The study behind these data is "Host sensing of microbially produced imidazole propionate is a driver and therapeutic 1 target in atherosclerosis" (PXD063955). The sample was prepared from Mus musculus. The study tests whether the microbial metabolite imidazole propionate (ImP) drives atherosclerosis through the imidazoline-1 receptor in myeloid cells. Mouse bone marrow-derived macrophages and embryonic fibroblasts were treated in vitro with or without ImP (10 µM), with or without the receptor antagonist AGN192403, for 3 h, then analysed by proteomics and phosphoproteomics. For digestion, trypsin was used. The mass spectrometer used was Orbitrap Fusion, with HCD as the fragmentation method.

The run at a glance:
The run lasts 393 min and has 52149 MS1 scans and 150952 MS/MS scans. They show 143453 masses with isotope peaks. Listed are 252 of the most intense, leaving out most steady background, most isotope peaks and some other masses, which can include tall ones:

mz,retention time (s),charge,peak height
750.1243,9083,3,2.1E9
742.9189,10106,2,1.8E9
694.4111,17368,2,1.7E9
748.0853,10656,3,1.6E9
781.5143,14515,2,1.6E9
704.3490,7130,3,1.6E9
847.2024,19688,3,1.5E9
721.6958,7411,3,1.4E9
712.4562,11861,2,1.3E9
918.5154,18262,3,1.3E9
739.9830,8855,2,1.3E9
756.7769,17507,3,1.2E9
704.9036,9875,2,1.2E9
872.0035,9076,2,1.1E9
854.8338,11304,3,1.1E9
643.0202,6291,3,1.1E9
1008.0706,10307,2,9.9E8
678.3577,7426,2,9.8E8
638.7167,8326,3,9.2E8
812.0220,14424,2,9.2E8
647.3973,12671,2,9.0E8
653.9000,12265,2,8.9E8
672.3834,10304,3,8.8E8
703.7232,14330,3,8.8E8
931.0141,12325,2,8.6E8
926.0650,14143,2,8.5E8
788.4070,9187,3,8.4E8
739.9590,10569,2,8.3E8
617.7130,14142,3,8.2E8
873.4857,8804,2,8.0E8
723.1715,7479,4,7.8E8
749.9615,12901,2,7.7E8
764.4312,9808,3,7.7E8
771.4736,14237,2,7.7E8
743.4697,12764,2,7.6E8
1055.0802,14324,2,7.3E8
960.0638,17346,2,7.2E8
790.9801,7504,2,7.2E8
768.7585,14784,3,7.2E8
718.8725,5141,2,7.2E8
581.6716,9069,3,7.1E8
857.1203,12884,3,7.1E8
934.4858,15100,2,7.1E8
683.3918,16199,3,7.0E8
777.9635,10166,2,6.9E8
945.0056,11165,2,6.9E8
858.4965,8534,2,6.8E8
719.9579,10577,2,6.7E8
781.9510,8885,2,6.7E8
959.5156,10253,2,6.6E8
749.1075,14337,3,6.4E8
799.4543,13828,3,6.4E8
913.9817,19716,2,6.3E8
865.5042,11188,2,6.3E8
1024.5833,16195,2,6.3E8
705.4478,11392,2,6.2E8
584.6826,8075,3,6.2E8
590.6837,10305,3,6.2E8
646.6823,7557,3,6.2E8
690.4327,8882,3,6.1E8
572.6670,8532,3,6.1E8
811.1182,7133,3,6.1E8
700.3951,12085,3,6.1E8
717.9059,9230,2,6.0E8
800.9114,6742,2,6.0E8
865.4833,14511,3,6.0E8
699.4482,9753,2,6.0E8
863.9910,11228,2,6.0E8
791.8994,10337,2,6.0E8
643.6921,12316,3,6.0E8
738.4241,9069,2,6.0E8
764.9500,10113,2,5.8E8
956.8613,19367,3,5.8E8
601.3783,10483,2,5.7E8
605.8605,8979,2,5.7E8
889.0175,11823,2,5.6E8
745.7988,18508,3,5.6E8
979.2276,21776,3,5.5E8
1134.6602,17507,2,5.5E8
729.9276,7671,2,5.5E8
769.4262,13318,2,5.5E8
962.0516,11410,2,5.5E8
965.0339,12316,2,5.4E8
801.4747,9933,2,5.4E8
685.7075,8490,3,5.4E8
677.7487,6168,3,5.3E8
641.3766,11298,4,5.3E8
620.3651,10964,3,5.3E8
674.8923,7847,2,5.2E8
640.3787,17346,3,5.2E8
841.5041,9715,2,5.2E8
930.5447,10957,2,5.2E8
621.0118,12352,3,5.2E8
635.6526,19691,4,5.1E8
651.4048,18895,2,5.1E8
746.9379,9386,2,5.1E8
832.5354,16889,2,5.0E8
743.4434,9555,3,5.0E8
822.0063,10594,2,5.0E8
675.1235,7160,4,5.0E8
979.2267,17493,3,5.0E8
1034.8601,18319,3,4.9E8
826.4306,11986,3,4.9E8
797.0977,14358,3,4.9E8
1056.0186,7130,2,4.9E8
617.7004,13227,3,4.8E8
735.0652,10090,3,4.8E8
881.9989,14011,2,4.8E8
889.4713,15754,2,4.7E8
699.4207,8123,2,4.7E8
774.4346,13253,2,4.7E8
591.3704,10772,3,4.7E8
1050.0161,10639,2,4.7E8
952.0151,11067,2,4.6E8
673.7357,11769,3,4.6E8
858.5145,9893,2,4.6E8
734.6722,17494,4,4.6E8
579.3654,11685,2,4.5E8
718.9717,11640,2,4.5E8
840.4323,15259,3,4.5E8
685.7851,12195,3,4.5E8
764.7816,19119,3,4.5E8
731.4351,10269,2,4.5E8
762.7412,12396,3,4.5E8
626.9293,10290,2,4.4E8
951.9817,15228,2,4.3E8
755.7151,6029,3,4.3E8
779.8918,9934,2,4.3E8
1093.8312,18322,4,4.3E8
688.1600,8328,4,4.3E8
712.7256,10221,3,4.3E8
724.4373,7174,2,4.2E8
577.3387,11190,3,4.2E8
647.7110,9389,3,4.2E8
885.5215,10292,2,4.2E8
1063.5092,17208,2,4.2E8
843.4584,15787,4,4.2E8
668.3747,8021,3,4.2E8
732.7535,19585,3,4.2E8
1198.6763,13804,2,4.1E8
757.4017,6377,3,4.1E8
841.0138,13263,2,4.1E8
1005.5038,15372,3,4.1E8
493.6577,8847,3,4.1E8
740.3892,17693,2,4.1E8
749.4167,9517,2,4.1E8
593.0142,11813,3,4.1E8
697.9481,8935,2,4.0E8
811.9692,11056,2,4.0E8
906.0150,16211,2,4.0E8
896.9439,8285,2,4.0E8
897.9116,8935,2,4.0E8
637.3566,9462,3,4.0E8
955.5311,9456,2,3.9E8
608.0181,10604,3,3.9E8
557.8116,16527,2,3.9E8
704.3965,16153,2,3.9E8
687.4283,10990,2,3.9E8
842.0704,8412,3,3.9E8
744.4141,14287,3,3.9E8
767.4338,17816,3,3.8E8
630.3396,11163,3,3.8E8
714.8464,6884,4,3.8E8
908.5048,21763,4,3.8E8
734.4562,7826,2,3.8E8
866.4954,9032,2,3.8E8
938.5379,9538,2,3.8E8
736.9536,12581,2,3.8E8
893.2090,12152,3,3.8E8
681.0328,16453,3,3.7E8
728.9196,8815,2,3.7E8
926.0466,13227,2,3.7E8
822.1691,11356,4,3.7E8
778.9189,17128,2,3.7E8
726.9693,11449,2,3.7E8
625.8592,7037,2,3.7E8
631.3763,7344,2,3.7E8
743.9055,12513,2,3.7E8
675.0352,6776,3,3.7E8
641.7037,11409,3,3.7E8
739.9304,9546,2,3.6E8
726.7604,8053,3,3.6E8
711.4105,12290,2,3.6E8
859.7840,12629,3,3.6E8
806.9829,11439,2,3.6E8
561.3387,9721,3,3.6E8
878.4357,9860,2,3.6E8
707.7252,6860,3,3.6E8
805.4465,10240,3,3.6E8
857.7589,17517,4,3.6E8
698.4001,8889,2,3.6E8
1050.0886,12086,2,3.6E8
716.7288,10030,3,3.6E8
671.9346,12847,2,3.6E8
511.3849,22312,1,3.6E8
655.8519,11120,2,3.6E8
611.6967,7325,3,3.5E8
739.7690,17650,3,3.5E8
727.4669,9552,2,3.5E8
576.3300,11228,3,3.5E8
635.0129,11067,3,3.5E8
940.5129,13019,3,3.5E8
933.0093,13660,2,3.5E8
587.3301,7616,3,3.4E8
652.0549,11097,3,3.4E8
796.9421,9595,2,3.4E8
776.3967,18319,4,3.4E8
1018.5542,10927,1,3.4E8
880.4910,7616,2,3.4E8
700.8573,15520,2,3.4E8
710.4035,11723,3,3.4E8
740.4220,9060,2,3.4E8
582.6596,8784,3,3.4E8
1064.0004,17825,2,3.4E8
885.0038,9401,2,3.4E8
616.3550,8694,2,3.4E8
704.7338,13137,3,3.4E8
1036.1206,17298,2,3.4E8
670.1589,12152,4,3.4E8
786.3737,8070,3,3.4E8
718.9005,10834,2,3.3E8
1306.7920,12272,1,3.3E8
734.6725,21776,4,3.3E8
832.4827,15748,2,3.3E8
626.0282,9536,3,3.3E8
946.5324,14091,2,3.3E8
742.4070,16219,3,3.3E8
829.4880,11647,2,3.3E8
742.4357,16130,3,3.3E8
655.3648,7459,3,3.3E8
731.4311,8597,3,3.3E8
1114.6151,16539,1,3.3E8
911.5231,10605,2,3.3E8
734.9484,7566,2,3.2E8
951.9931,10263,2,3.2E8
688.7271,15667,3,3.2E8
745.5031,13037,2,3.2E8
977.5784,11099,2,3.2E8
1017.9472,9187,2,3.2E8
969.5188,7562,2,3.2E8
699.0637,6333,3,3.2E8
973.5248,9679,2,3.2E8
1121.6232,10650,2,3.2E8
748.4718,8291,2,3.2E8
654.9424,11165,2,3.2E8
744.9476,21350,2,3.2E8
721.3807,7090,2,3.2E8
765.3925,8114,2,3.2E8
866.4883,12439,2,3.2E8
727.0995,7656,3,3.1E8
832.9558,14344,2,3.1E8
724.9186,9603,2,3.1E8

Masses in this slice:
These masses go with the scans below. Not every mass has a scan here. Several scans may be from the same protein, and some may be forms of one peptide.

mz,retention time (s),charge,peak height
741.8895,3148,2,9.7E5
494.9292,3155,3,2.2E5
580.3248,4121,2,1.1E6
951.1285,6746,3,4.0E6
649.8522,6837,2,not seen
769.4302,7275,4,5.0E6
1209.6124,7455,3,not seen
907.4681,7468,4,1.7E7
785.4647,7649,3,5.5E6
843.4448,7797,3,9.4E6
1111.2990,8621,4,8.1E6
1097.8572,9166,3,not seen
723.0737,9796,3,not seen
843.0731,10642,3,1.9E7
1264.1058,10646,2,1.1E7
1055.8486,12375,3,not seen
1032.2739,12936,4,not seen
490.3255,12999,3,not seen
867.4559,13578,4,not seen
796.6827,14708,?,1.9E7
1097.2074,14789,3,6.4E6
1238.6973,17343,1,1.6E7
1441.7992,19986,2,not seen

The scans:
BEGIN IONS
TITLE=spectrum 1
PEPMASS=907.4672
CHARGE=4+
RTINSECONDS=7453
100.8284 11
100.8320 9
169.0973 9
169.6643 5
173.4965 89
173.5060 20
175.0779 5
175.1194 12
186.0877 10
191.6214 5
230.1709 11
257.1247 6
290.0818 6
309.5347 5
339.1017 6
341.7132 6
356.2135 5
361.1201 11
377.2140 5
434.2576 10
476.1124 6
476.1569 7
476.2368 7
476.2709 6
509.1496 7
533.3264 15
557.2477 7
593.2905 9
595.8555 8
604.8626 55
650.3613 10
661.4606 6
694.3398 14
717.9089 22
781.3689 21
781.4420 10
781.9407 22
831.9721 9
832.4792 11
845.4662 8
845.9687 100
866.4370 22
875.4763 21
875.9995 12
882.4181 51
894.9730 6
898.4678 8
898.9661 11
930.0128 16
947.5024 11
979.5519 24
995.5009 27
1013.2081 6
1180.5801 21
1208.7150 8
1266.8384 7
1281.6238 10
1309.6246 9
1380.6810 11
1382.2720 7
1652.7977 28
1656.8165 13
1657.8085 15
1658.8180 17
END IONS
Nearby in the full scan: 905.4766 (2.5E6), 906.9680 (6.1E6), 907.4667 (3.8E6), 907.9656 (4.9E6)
Sequence: (+304.21)-VEDK(+304.21)QPEQQPAVC(+57.02)EAEGQLTSTSETTR (good)
From: STE20-like serine/threonine-protein kinase (Slk, O54988)
Interpreted peaks:
  169.0973 int PA
  175.1194 y1
  186.0877 int GQ
  257.1247 int QQ
  290.0818 int C(+57.02)E
  361.1201 int C(+57.02)EA
  377.2140 y3
  533.3264 b2
  593.2905 y5
  595.8555 b5-H2O++
  604.8626 b5++
  694.3398 y6
  717.9089 b7++
  781.3689 y7
  781.9407 b8++
  845.9687 b9++
  882.4181 y8
  930.0128 b11++
  979.5519 b12++
  995.5009 y9
  1180.5801 y11
  1208.7150 b5
  1309.6246 y12

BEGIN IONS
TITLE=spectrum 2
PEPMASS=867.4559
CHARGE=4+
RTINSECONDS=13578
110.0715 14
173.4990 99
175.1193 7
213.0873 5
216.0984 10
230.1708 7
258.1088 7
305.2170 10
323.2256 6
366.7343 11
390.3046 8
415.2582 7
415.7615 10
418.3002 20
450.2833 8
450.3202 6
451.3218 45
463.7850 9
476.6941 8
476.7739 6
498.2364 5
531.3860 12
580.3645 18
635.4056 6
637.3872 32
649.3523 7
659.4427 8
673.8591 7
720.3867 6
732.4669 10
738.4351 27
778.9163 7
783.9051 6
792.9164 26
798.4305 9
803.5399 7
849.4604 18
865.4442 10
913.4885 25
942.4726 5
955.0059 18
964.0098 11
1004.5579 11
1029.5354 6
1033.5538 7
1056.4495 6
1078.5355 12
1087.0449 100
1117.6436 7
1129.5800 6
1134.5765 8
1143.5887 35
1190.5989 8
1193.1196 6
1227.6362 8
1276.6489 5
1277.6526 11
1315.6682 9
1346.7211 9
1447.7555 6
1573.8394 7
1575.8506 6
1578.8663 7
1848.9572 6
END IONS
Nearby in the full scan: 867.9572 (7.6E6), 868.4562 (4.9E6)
Sequence: (+304.21)-LIQSEEINDTHIQTMDLVSQETGEK(+304.21) (firm)
From: STE20-like serine/threonine-protein kinase (Slk, O54988)
Interpreted peaks:
  110.0715 Imm-H
  216.0984 int QS
  258.1088 int QE
  305.2170 intact tag
  390.3046 a1
  418.3002 b1
  451.3218 y1
  531.3860 b2
  580.3645 y2
  637.3872 y3
  659.4427 b3
  738.4351 y4
  783.9051 b11-H2O++
  792.9164 b11++
  849.4604 b12++
  913.4885 b13++
  955.0059 b14-H2O++
  964.0098 b14++
  1004.5579 b6
  1029.5354 b15++
  1078.5355 b16-NH3++
  1087.0449 b16++
  1117.6436 b7
  1134.5765 b17-H2O++
  1143.5887 b17++
  1193.1196 b18++
  1227.6362 b19-H2O++
  1346.7211 b9
  1447.7555 b10

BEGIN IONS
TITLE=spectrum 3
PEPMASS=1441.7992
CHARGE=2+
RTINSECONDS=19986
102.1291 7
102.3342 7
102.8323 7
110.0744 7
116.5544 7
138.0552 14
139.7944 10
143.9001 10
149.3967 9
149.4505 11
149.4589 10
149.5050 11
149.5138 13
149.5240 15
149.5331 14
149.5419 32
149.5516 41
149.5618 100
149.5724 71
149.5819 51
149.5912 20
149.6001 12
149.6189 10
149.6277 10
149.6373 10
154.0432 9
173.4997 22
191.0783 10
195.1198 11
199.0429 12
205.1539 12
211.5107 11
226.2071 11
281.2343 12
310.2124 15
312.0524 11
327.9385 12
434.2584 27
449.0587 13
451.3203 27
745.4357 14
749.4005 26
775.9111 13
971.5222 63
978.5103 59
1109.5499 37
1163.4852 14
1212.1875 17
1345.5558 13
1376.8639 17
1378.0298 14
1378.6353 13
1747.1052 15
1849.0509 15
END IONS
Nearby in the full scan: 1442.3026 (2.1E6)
Sequence: (+304.21)-EVTDTQMPLVAPVILPEMYK(+304.21) (good)
From: Importin-9 (Ipo9, Q91YE6)
Interpreted peaks:
  310.2124 int PLV
  434.2584 b1
  451.3203 y1
  749.4005 b4
  971.5222 y5
  978.5103 b6
  1109.5499 b7

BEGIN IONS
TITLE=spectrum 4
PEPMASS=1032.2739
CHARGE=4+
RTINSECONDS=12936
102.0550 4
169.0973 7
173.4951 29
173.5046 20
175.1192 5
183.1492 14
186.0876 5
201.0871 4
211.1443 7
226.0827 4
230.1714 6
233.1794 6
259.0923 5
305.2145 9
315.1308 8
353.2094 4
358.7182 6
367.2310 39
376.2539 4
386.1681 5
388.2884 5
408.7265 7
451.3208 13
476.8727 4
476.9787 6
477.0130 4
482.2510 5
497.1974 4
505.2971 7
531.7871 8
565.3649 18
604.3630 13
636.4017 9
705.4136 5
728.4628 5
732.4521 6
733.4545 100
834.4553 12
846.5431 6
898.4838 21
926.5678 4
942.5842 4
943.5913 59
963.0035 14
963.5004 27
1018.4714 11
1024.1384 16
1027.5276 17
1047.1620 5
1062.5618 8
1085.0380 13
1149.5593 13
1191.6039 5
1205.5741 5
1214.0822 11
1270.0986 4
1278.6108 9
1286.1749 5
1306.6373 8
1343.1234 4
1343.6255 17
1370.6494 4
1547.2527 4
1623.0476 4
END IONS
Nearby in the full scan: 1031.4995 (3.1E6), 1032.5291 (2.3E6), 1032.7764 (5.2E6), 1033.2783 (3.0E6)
Sequence: (+304.21)-AEVTEEVEDGK(+304.21)EEDEEEEAENALPIPANK(+304.21) (firm)
From: STE20-like serine/threonine-protein kinase (Slk, O54988)
Interpreted peaks:
  102.0550 Imm-E
  169.0973 int PA
  183.1492 int LP-CO
  186.0876 int NA
  201.0871 int EA
  211.1443 int LP
  259.0923 int EE
  305.2145 intact tag
  315.1308 int AEN
  358.7182 y4-NH3++
  367.2310 y4++
  376.2539 b1
  386.1681 int AENA
  451.3208 y1
  505.2971 b2
  565.3649 y2
  604.3630 b3
  636.4017 y3
  705.4136 b4
  733.4545 y4
  834.4553 b5
  846.5431 y5
  898.4838 b11++
  926.5678 y6-NH3
  943.5913 y6
  963.0035 b12++
  963.5004 b6
  1027.5276 b13++
  1062.5618 b7
  1085.0380 b14++
  1149.5593 b15++
  1191.6039 b8
  1205.5741 b16-NH3++
  1214.0822 b16++
  1270.0986 b17-NH3++
  1278.6108 b17++
  1306.6373 b9
  1343.1234 b18++

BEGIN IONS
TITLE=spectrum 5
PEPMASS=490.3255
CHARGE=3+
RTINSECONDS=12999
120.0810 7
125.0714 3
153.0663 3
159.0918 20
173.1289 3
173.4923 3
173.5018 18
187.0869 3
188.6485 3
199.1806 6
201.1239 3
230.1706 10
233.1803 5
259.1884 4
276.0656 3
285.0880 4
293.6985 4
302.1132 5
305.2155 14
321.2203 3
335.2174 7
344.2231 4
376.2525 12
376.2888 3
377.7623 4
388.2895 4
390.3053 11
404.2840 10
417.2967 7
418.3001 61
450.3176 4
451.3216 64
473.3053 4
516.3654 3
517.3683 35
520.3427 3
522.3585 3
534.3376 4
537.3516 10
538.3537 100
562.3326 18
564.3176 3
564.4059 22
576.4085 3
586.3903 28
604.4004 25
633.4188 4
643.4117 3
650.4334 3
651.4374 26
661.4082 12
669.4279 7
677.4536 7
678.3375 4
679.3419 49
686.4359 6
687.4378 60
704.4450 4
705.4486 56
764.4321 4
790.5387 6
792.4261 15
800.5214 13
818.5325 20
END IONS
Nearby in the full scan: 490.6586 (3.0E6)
Sequence: (+304.21)-LVSTLISK(+304.21) (firm)
From: Importin-9 (Ipo9, Q91YE6)
Interpreted peaks:
  173.1289 int IS-CO
  201.1239 int IS
  305.2155 intact tag
  390.3053 a1
  418.3001 b1
  451.3216 y1
  517.3683 b2
  520.3427 y2-H2O
  538.3537 y2
  576.4085 a3
  586.3903 b3-H2O
  604.4004 b3
  651.4374 y3
  677.4536 a4
  687.4378 b4-H2O
  705.4486 b4
  790.5387 a5
  800.5214 b5-H2O
  818.5325 b5

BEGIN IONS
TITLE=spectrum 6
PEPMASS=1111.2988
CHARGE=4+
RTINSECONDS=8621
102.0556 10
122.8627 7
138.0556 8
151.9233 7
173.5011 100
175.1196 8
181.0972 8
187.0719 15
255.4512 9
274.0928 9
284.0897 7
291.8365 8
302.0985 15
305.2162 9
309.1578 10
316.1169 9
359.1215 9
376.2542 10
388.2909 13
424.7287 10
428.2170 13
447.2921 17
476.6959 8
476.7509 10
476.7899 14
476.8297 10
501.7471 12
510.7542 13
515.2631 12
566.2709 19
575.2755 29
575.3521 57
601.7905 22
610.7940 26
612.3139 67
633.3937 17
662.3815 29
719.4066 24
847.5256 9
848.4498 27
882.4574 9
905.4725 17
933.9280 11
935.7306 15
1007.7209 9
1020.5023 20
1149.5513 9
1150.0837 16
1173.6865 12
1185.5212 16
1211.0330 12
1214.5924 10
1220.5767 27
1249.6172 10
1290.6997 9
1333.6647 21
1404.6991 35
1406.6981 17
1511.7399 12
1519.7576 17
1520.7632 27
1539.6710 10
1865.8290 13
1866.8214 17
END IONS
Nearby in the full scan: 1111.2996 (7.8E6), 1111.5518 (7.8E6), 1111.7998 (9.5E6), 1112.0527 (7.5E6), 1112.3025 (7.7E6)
Sequence: (+304.21)-AAQSGEGDEALAPTQTLAEK(+304.21)PTEGPEAGGAEEEPPGGER (good)
From: STE20-like serine/threonine-protein kinase (Slk, O54988)
Interpreted peaks:
  102.0556 Imm-E
  175.1196 y1
  181.0972 y3++
  187.0719 int GE
  284.0897 int EGD-H2O
  302.0985 int EGD
  305.2162 intact tag
  309.1578 int PPGG
  316.1169 int DEA
  359.1215 int GEGD
  376.2542 b1
  428.2170 int PTQT
  447.2921 b2
  515.2631 y5
  575.3521 b3
  612.3139 y6
  633.3937 int AEK(+304.21)
  662.3815 b4
  719.4066 b5
  848.4498 b6
  905.4725 b7
  1020.5023 b8
  1149.5513 b9
  1220.5767 b10
  1249.6172 y22++
  1333.6647 b11
  1404.6991 b12
  1519.7576 y27++
  1865.8290 y19
  1866.8214 y19 isotope

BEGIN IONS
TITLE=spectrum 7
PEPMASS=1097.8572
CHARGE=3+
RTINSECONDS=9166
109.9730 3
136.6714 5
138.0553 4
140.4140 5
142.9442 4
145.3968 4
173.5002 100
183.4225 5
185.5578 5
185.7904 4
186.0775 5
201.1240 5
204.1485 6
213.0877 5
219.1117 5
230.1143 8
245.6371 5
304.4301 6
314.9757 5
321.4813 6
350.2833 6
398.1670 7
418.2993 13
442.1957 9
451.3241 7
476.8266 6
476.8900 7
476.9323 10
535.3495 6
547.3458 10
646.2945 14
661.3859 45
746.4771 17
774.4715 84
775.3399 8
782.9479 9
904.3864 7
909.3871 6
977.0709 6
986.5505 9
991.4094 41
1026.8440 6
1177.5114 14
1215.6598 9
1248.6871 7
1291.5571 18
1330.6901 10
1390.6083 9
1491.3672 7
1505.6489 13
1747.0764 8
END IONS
Sequence: (+304.21)-LENLPDTQDQQTVDVNSVSEENENNR (firm)
From: STE20-like serine/threonine-protein kinase (Slk, O54988)
Interpreted peaks:
  201.1240 int TV
  213.0877 int PD
  230.1143 int TQ
  418.2993 b1
  442.1957 int PDTQ
  547.3458 b2
  646.2945 y5
  661.3859 b3
  746.4771 a4
  774.4715 b4
  775.3399 y6
  904.3864 y7
  986.5505 b6
  991.4094 y8
  1177.5114 y10
  1215.6598 b8
  1291.5571 y11
  1330.6901 b9
  1390.6083 y12
  1505.6489 y13

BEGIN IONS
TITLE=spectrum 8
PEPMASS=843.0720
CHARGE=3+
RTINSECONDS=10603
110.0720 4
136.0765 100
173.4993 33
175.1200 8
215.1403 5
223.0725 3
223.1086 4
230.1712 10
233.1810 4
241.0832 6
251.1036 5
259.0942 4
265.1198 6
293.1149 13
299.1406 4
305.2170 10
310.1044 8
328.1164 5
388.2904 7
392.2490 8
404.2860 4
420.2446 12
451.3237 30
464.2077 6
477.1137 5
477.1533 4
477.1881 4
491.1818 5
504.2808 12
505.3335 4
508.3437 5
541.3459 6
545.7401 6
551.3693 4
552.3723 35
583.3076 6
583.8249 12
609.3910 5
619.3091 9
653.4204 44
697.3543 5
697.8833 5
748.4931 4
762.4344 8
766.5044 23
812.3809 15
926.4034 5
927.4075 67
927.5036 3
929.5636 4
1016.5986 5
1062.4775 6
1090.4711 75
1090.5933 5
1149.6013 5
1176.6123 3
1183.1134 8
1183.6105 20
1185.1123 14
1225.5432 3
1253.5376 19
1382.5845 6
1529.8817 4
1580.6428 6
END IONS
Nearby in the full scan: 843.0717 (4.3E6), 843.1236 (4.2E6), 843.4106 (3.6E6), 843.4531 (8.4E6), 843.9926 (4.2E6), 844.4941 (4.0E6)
Sequence: (+304.21)-DYNDDYYEESYLTTK(+304.21) (firm)
From: Emerin (Emd, O08579)
Interpreted peaks:
  136.0765 Imm-Y
  215.1403 int LT
  223.1086 int SY-CO
  241.0832 int EE-H2O
  251.1036 int SY
  259.0942 int EE
  265.1198 int YE-CO
  293.1149 int YE
  305.2170 intact tag
  392.2490 a1
  420.2446 b1
  451.3237 y1
  552.3723 y2
  583.3076 b2
  653.4204 y3
  697.3543 b3
  748.4931 y4-H2O
  766.5044 y4
  812.3809 b4
  927.4075 b5
  929.5636 y5
  1016.5986 y6
  1062.4775 a6
  1090.4711 b6
  1225.5432 a7
  1253.5376 b7
  1382.5845 b8
  1580.6428 b10-H2O

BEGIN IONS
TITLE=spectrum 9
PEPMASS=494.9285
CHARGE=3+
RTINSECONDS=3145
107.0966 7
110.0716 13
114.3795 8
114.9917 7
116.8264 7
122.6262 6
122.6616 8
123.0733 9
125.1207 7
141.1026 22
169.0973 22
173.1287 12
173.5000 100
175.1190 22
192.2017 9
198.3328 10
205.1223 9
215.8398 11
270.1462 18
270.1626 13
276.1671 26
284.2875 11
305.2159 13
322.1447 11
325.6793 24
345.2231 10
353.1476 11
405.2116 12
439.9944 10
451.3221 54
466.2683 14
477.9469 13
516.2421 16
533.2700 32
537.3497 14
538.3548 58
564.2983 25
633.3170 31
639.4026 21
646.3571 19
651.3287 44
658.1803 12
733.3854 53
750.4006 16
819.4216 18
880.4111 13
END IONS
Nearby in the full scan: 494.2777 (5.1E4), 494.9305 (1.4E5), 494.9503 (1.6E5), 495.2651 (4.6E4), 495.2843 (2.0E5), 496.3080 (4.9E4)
Sequence: (+304.21)-DSGSVSLQETR (firm)
From: STE20-like serine/threonine-protein kinase (Slk, O54988)
Interpreted peaks:
  175.1190 y1
  276.1671 y2
  305.2159 intact tag
  405.2116 y3
  516.2421 y4-NH3
  533.2700 y4
  564.2983 b3
  633.3170 b4-H2O
  646.3571 y5
  651.3287 b4
  733.3854 y6
  750.4006 b5
  819.4216 b6-H2O

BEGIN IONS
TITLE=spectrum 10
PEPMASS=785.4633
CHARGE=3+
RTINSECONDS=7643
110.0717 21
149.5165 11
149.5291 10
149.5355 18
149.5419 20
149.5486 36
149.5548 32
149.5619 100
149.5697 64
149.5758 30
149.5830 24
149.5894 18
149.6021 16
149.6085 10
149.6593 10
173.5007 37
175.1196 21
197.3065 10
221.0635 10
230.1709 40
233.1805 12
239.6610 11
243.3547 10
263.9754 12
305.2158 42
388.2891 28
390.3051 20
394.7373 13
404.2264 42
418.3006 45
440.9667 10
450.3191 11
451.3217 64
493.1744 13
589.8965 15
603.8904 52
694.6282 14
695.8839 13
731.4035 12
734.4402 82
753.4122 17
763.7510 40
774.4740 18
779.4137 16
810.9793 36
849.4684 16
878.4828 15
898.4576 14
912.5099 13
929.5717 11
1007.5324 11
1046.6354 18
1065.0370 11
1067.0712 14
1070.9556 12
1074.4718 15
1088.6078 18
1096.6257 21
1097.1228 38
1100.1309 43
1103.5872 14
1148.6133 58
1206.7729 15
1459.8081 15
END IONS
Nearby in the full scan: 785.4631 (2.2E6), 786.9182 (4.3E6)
Sequence: (+304.21)-ILNEK(+304.21)PTTDGPEK(+304.21) (firm)
From: STE20-like serine/threonine-protein kinase (Slk, O54988)
Interpreted peaks:
  305.2158 intact tag
  390.3051 a1
  418.3006 b1
  451.3217 y1
  603.8904 b5++
  734.4402 y4
  774.4740 b4
  810.9793 b9++
  849.4684 y5
  912.5099 y11++
  1148.6133 y8
  1206.7729 b5

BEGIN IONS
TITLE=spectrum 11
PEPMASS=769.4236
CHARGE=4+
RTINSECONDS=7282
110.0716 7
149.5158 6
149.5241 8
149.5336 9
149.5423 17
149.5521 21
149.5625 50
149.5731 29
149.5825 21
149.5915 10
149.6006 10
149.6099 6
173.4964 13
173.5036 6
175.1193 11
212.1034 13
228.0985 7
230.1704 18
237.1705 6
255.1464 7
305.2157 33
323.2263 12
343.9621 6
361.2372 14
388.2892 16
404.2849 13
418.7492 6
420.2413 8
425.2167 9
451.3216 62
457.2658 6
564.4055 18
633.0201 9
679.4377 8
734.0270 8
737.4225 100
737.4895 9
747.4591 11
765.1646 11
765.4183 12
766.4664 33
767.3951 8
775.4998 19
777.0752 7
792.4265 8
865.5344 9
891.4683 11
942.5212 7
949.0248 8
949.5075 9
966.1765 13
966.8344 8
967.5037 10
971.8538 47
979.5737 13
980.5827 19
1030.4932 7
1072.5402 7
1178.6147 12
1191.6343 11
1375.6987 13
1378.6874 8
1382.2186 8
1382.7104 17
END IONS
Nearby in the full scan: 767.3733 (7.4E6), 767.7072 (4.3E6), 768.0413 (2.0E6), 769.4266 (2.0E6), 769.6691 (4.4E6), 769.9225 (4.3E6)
Sequence: (+304.21)-VTLETNTDC(+57.02)LK(+304.21)PEEDRNK(+304.21) (good)
From: STE20-like serine/threonine-protein kinase (Slk, O54988)
Interpreted peaks:
  305.2157 intact tag
  361.2372 y3++
  404.2849 b1
  418.7492 y4++
  451.3216 y1
  633.0201 y10+++
  747.4591 b4
  765.1646 parent-NH3++++
  765.4183 parent-NH3++++ isotope
  942.5212 b11++
  949.0248 y10++
  1178.6147 b8
  1191.6343 y7

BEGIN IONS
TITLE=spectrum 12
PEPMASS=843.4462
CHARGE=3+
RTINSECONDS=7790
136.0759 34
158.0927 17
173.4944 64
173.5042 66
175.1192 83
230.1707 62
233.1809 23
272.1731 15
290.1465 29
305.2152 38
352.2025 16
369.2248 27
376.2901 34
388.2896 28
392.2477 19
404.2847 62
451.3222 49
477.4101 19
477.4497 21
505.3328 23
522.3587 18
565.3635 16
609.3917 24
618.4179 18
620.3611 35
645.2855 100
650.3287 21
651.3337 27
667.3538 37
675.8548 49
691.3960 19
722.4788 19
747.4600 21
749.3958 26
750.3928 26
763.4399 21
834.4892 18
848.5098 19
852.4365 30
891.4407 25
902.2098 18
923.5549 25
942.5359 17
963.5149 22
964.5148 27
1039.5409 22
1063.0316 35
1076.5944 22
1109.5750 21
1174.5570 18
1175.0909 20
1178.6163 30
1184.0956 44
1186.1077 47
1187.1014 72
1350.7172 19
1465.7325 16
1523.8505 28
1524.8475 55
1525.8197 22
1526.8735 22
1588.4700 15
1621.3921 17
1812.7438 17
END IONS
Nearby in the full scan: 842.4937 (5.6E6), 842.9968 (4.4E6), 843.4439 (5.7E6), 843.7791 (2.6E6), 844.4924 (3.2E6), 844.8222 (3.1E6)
Relative to scan 11, this peptide measures about 546.35 Da lighter. The peaks in common include scan 11's b1, b4, b8 and b11++. Moved by the same mass, divided by the ion's charge: scan 11's y7 to 645.2855 (y5 here), y10++ to 675.8548 (y8++ here).
Sequence: (+304.21)-VTLETNTDC(+57.02)LK(+304.21)PEEDR (firm)
From: STE20-like serine/threonine-protein kinase (Slk, O54988)
Interpreted peaks:
  158.0927 y1-NH3
  175.1192 y1
  290.1465 y2
  305.2152 intact tag
  376.2901 a1
  404.2847 b1
  505.3328 b2
  618.4179 b3
  645.2855 y5
  675.8548 y8++
  747.4600 b4
  848.5098 b5
  891.4407 y12++
  942.5359 b11++
  1063.0316 y15++
  1178.6163 b8
  1350.7172 y8
  1465.7325 y9
Likely also present: (+304.21)-SVEAAAELSAK(+304.21) (2+, m/z 842.49): y1 451.3222, y2 522.3587, y3 609.3917, b3 620.3611, b4 691.3960, y4 722.4788

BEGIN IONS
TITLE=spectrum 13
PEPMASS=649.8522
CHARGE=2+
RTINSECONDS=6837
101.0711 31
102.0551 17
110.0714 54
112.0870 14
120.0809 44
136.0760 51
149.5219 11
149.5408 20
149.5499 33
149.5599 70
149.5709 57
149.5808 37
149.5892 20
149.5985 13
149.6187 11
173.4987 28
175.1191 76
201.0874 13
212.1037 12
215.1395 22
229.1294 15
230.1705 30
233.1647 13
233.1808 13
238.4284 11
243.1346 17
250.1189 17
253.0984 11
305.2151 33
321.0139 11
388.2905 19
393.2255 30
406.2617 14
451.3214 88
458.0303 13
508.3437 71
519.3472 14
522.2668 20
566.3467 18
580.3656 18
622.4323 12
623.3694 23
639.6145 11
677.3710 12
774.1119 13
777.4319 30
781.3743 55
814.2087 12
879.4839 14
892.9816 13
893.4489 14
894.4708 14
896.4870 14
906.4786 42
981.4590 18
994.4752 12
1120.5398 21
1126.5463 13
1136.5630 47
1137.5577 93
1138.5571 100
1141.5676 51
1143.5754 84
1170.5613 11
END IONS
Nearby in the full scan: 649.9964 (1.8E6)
Sequence: (+304.21)-TLEEEFAR (firm)
From: STE20-like serine/threonine-protein kinase (Slk, O54988)
Interpreted peaks:
  102.0551 Imm-E
  112.0870 Imm-R-NH3
  120.0809 Imm-F
  175.1191 y1
  229.1294 y2-NH3
  305.2151 intact tag
  393.2255 y3
  406.2617 b1
  519.3472 b2
  522.2668 y4
  777.4319 b4
  906.4786 b5

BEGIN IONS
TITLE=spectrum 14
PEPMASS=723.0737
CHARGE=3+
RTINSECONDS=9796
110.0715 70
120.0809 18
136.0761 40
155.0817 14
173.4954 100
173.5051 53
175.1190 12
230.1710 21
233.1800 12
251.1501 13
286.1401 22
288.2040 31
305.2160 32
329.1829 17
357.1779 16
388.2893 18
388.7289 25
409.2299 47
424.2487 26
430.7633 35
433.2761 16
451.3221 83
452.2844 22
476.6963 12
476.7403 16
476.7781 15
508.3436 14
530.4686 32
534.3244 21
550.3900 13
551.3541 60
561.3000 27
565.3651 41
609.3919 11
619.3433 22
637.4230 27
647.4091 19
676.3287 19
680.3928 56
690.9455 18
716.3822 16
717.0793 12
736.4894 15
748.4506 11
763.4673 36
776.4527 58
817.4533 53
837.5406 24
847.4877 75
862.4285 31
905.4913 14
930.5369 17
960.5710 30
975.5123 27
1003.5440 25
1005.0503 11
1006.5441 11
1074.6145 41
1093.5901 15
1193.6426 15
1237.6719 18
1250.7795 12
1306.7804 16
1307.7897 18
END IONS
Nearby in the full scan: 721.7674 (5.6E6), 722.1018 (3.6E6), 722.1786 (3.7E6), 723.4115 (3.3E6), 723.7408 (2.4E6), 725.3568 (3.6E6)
Sequence: (+304.21)-QTLEALNYLHDNK(+304.21) (firm)
From: STE20-like serine/threonine-protein kinase (Slk, O54988)
Interpreted peaks:
  110.0715 Imm-H
  136.0761 Imm-Y
  251.1501 int LH
  305.2160 intact tag
  409.2299 y4++
  433.2761 b1
  451.3221 y1
  534.3244 b2
  565.3651 y2
  647.4091 b3
  680.3928 y3
  717.0793 parent-H2O+++
  748.4506 a4
  776.4527 b4
  817.4533 y4
  847.4877 b5
  930.5369 y5
  960.5710 b6
  1074.6145 b7
  1093.5901 y6
  1237.6719 b8

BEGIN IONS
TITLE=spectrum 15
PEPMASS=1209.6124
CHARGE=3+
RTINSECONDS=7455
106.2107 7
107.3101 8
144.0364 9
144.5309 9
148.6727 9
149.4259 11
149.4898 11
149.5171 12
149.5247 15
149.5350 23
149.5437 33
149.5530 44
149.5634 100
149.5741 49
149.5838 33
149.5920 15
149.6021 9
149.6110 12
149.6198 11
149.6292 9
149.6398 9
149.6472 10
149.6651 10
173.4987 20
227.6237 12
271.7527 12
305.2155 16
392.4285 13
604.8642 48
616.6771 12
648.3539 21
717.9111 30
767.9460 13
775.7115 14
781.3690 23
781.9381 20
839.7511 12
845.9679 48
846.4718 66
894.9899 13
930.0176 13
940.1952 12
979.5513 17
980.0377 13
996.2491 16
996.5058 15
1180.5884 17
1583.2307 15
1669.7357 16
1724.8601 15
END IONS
The same neutral mass as scan 1, at another charge and at about the same time. The peaks in common include that scan's b5++, b7++, b8++, b9++, b11++, b12++, y7 and y11.
Sequence: (+304.21)-VEDK(+304.21)QPEQQPAVC(+57.02)EAEGQLTSTSETTR (good)
From: STE20-like serine/threonine-protein kinase (Slk, O54988)
Interpreted peaks:
  305.2155 intact tag
  604.8642 b5++
  648.3539 b3
  717.9111 b7++
  781.3690 y7
  781.9381 b8++
  845.9679 b9++
  846.4718 b9++ isotope
  930.0176 b11++
  979.5513 b12++
  1180.5884 y11
  1669.7357 y15

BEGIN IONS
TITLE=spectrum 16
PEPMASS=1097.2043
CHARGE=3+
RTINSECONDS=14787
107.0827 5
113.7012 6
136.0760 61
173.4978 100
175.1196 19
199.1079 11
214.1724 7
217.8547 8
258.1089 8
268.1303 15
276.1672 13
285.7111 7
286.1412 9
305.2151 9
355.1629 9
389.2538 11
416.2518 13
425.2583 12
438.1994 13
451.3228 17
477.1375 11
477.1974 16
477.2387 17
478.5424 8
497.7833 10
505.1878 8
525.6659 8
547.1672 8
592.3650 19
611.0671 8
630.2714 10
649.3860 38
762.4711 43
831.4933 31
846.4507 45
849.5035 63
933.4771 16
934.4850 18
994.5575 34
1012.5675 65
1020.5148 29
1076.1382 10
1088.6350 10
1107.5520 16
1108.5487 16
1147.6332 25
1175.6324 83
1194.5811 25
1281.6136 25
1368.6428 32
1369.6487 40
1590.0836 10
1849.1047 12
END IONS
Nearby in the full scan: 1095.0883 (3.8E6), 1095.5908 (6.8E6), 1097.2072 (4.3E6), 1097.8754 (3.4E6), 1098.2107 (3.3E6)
Sequence: (+304.21)-SSLGLSYYPTSSTSSVSSSSSSPSSWLTR (firm)
From: Emerin (Emd, O08579)
Interpreted peaks:
  136.0760 Imm-Y
  175.1196 y1
  199.1079 int PT
  268.1303 int PTS-H2O
  276.1672 y2
  286.1412 int PTS
  305.2151 intact tag
  389.2538 y3
  592.3650 b3
  649.3860 b4
  762.4711 b5
  831.4933 b6-H2O
  846.4507 y7
  849.5035 b6
  933.4771 y8
  934.4850 y8 isotope
  994.5575 b7-H2O
  1012.5675 b7
  1020.5148 y9
  1107.5520 y10
  1108.5487 y10 isotope
  1147.6332 a8
  1175.6324 b8
  1194.5811 y11
  1281.6136 y12
  1368.6428 y13
  1369.6487 y13 isotope

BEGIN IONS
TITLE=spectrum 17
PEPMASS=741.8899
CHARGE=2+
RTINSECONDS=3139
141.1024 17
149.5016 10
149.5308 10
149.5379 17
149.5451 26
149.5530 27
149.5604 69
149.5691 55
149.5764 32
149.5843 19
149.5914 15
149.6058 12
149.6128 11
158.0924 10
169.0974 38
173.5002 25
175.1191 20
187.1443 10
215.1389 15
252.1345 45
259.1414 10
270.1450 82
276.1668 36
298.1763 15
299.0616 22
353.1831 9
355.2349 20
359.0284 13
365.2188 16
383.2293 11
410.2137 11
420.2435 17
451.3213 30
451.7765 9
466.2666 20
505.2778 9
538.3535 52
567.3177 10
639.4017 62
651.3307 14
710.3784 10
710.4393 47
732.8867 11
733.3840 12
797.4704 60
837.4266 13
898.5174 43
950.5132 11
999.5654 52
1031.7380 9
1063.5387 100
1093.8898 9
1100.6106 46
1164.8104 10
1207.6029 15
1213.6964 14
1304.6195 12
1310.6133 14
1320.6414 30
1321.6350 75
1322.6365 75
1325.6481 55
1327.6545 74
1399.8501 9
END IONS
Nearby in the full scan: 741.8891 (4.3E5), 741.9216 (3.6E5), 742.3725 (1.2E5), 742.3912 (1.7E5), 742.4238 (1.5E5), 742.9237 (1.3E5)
Same neutral mass as scan 9, at another charge and at about the same time. The peaks in common include that scan's b4, y1, y2 and y6.
Sequence: (+304.21)-DSGSVSLQETR (firm)
From: STE20-like serine/threonine-protein kinase (Slk, O54988)
Interpreted peaks:
  158.0924 y1-NH3
  175.1191 y1
  259.1414 y2-NH3
  276.1668 y2
  420.2435 b1
  651.3307 b4
  732.8867 parent-H2O++
  733.3840 y6
  837.4266 b6
  950.5132 b7
  1063.5387 y10
  1207.6029 b9

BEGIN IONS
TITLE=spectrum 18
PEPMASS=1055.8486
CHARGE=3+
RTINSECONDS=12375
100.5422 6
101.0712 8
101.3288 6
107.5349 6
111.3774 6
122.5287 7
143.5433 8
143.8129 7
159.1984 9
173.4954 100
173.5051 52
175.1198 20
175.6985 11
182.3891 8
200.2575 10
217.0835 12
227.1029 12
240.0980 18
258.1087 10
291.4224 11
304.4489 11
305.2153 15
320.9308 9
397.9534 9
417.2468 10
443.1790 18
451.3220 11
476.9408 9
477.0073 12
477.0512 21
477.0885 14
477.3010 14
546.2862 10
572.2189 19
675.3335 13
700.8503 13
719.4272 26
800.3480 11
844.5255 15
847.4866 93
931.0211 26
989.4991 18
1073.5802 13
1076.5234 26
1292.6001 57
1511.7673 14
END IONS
Sequence: (+304.21)-ATLEQPETDEVEQVSESNSIEELER (good)
From: STE20-like serine/threonine-protein kinase (Slk, O54988)
Interpreted peaks:
  101.0712 Imm-Q
  175.1198 y1
  305.2153 intact tag
  417.2468 y3
  443.1790 int PETD
  477.3010 b2
  546.2862 y4
  572.2189 int PETDE
  675.3335 y5
  719.4272 b4
  847.4866 b5
  989.4991 y8
  1073.5802 b7
  1076.5234 y9
  1292.6001 y11

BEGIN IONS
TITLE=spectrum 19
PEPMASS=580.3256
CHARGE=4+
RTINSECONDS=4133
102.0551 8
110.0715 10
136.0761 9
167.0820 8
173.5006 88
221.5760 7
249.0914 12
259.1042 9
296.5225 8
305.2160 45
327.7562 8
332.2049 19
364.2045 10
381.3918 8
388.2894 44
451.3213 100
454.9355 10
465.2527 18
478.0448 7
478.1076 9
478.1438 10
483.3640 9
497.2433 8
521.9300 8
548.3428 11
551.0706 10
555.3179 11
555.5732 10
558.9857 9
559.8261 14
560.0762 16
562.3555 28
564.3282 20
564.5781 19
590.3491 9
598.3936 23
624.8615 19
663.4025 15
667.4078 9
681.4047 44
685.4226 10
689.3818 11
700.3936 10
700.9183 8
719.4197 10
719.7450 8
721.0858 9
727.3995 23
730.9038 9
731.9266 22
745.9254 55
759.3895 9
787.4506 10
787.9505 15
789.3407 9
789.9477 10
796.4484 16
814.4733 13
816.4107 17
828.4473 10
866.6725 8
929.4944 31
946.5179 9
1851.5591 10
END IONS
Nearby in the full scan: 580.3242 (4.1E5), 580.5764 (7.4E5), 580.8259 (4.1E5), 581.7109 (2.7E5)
Sequence: none found

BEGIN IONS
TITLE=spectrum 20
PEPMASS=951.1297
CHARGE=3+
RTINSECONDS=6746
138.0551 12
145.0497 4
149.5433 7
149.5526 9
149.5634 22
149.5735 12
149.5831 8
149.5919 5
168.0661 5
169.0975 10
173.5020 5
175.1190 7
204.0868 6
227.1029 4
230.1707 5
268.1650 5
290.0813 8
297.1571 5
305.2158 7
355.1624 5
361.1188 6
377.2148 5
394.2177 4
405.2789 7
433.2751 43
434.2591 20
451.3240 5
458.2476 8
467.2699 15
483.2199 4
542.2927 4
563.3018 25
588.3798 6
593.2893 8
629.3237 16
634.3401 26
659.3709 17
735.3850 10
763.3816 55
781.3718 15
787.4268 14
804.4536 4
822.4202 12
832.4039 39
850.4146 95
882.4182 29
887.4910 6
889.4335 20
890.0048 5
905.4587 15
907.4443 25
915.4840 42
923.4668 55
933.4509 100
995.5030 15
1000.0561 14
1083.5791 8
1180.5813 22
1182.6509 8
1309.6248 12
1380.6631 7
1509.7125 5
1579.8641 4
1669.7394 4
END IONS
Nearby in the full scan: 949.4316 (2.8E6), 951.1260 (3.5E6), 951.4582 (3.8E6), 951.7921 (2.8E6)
Against scan 15, this peptide measures about 775.45 Da lighter. The peaks in common include scan 15's y7, y11 and y15.
Sequence: (+304.21)-QPEQQPAVC(+57.02)EAEGQLTSTSETTR (firm)
From: STE20-like serine/threonine-protein kinase (Slk, O54988)
Interpreted peaks:
  175.1190 y1
  268.1650 int PAV
  297.1571 int QPA
  305.2158 intact tag
  355.1624 int PEQ
  361.1188 int C(+57.02)EA
  377.2148 y3
  405.2789 a1
  433.2751 b1
  483.2199 int PEQQ
  593.2893 y5
  659.3709 b3
  781.3718 y7
  787.4268 b4
  882.4182 y8
  887.4910 a5
  915.4840 b5
  995.5030 y9
  1083.5791 b7
  1180.5813 y11
  1182.6509 b8
  1309.6248 y12
  1380.6631 y13
  1509.7125 y14
  1669.7394 y15

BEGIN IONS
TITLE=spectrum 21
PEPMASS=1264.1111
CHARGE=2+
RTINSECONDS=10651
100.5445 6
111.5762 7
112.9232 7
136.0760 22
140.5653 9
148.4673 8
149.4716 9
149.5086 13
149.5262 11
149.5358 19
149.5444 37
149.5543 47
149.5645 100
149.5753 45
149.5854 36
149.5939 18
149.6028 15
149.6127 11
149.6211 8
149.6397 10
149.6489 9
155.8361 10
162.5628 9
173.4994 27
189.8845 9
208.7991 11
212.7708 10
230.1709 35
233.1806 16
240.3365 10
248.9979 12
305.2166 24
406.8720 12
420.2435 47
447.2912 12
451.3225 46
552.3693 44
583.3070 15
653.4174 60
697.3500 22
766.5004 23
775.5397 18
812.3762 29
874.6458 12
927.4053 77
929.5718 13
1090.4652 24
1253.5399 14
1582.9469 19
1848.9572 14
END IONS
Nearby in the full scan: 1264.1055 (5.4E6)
The same neutral mass as scan 8, in a different charge state. The peaks in common include that scan's b5, b6, b7, y1, y2, y3, y4 and y5.
Sequence: (+304.21)-DYNDDYYEESYLTTK(+304.21) (firm)
From: Emerin (Emd, O08579)
Interpreted peaks:
  136.0760 Imm-Y
  305.2166 intact tag
  420.2435 b1
  451.3225 y1
  552.3693 y2
  583.3070 b2
  653.4174 y3
  697.3500 b3
  766.5004 y4
  812.3762 b4
  927.4053 b5
  929.5718 y5
  1090.4652 b6
  1253.5399 b7

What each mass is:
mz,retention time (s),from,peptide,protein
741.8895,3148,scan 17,(+304.21)-DSGSVSLQETR,Slk
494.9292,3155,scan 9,(+304.21)-DSGSVSLQETR,Slk
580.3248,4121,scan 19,unknown,-
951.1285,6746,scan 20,(+304.21)-QPEQQPAVC(+57.02)EAEGQLTSTSETTR,Slk
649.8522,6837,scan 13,(+304.21)-TLEEEFAR,Slk
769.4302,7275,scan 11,(+304.21)-VTLETNTDC(+57.02)LK(+304.21)PEEDRNK(+304.21),Slk
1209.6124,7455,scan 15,(+304.21)-VEDK(+304.21)QPEQQPAVC(+57.02)EAEGQLTSTSETTR,Slk
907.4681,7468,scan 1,(+304.21)-VEDK(+304.21)QPEQQPAVC(+57.02)EAEGQLTSTSETTR,Slk
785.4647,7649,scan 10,(+304.21)-ILNEK(+304.21)PTTDGPEK(+304.21),Slk
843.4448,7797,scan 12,(+304.21)-VTLETNTDC(+57.02)LK(+304.21)PEEDR,Slk
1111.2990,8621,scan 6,(+304.21)-AAQSGEGDEALAPTQTLAEK(+304.21)PTEGPEAGGAEEEPPGGER,Slk
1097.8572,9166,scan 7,(+304.21)-LENLPDTQDQQTVDVNSVSEENENNR,Slk
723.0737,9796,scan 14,(+304.21)-QTLEALNYLHDNK(+304.21),Slk
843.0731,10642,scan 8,(+304.21)-DYNDDYYEESYLTTK(+304.21),Emd
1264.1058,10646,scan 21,(+304.21)-DYNDDYYEESYLTTK(+304.21),Emd
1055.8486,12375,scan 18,(+304.21)-ATLEQPETDEVEQVSESNSIEELER,Slk
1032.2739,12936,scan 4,(+304.21)-AEVTEEVEDGK(+304.21)EEDEEEEAENALPIPANK(+304.21),Slk
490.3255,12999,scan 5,(+304.21)-LVSTLISK(+304.21),Ipo9
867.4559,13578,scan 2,(+304.21)-LIQSEEINDTHIQTMDLVSQETGEK(+304.21),Slk
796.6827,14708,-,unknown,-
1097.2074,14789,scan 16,(+304.21)-SSLGLSYYPTSSTSSVSSSSSSPSSWLTR,Emd
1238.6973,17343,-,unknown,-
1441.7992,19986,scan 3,(+304.21)-EVTDTQMPLVAPVILPEMYK(+304.21),Ipo9

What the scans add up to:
- Scans 1, 2, 4, 6, 7, 9, 10, 11, 12, 13, 14, 15, 17, 18 and 20: 13 peptides of STE20-like serine/threonine-protein kinase (Slk, O54988). These scans cover residues 138-150, 309-337, 380-392, 428-471, 481-505, 563-653, 774-784 and 1186-1193 of its 1233 residues.
- Scans 3 and 5: 2 peptides of Importin-9 (Ipo9, Q91YE6). These scans cover residues 176-195 and 766-773 of its 1041 residues.
- Scans 8, 16 and 21: 2 peptides of Emerin (Emd, O08579). These scans cover residues 90-104 and 176-204 of its 259 residues.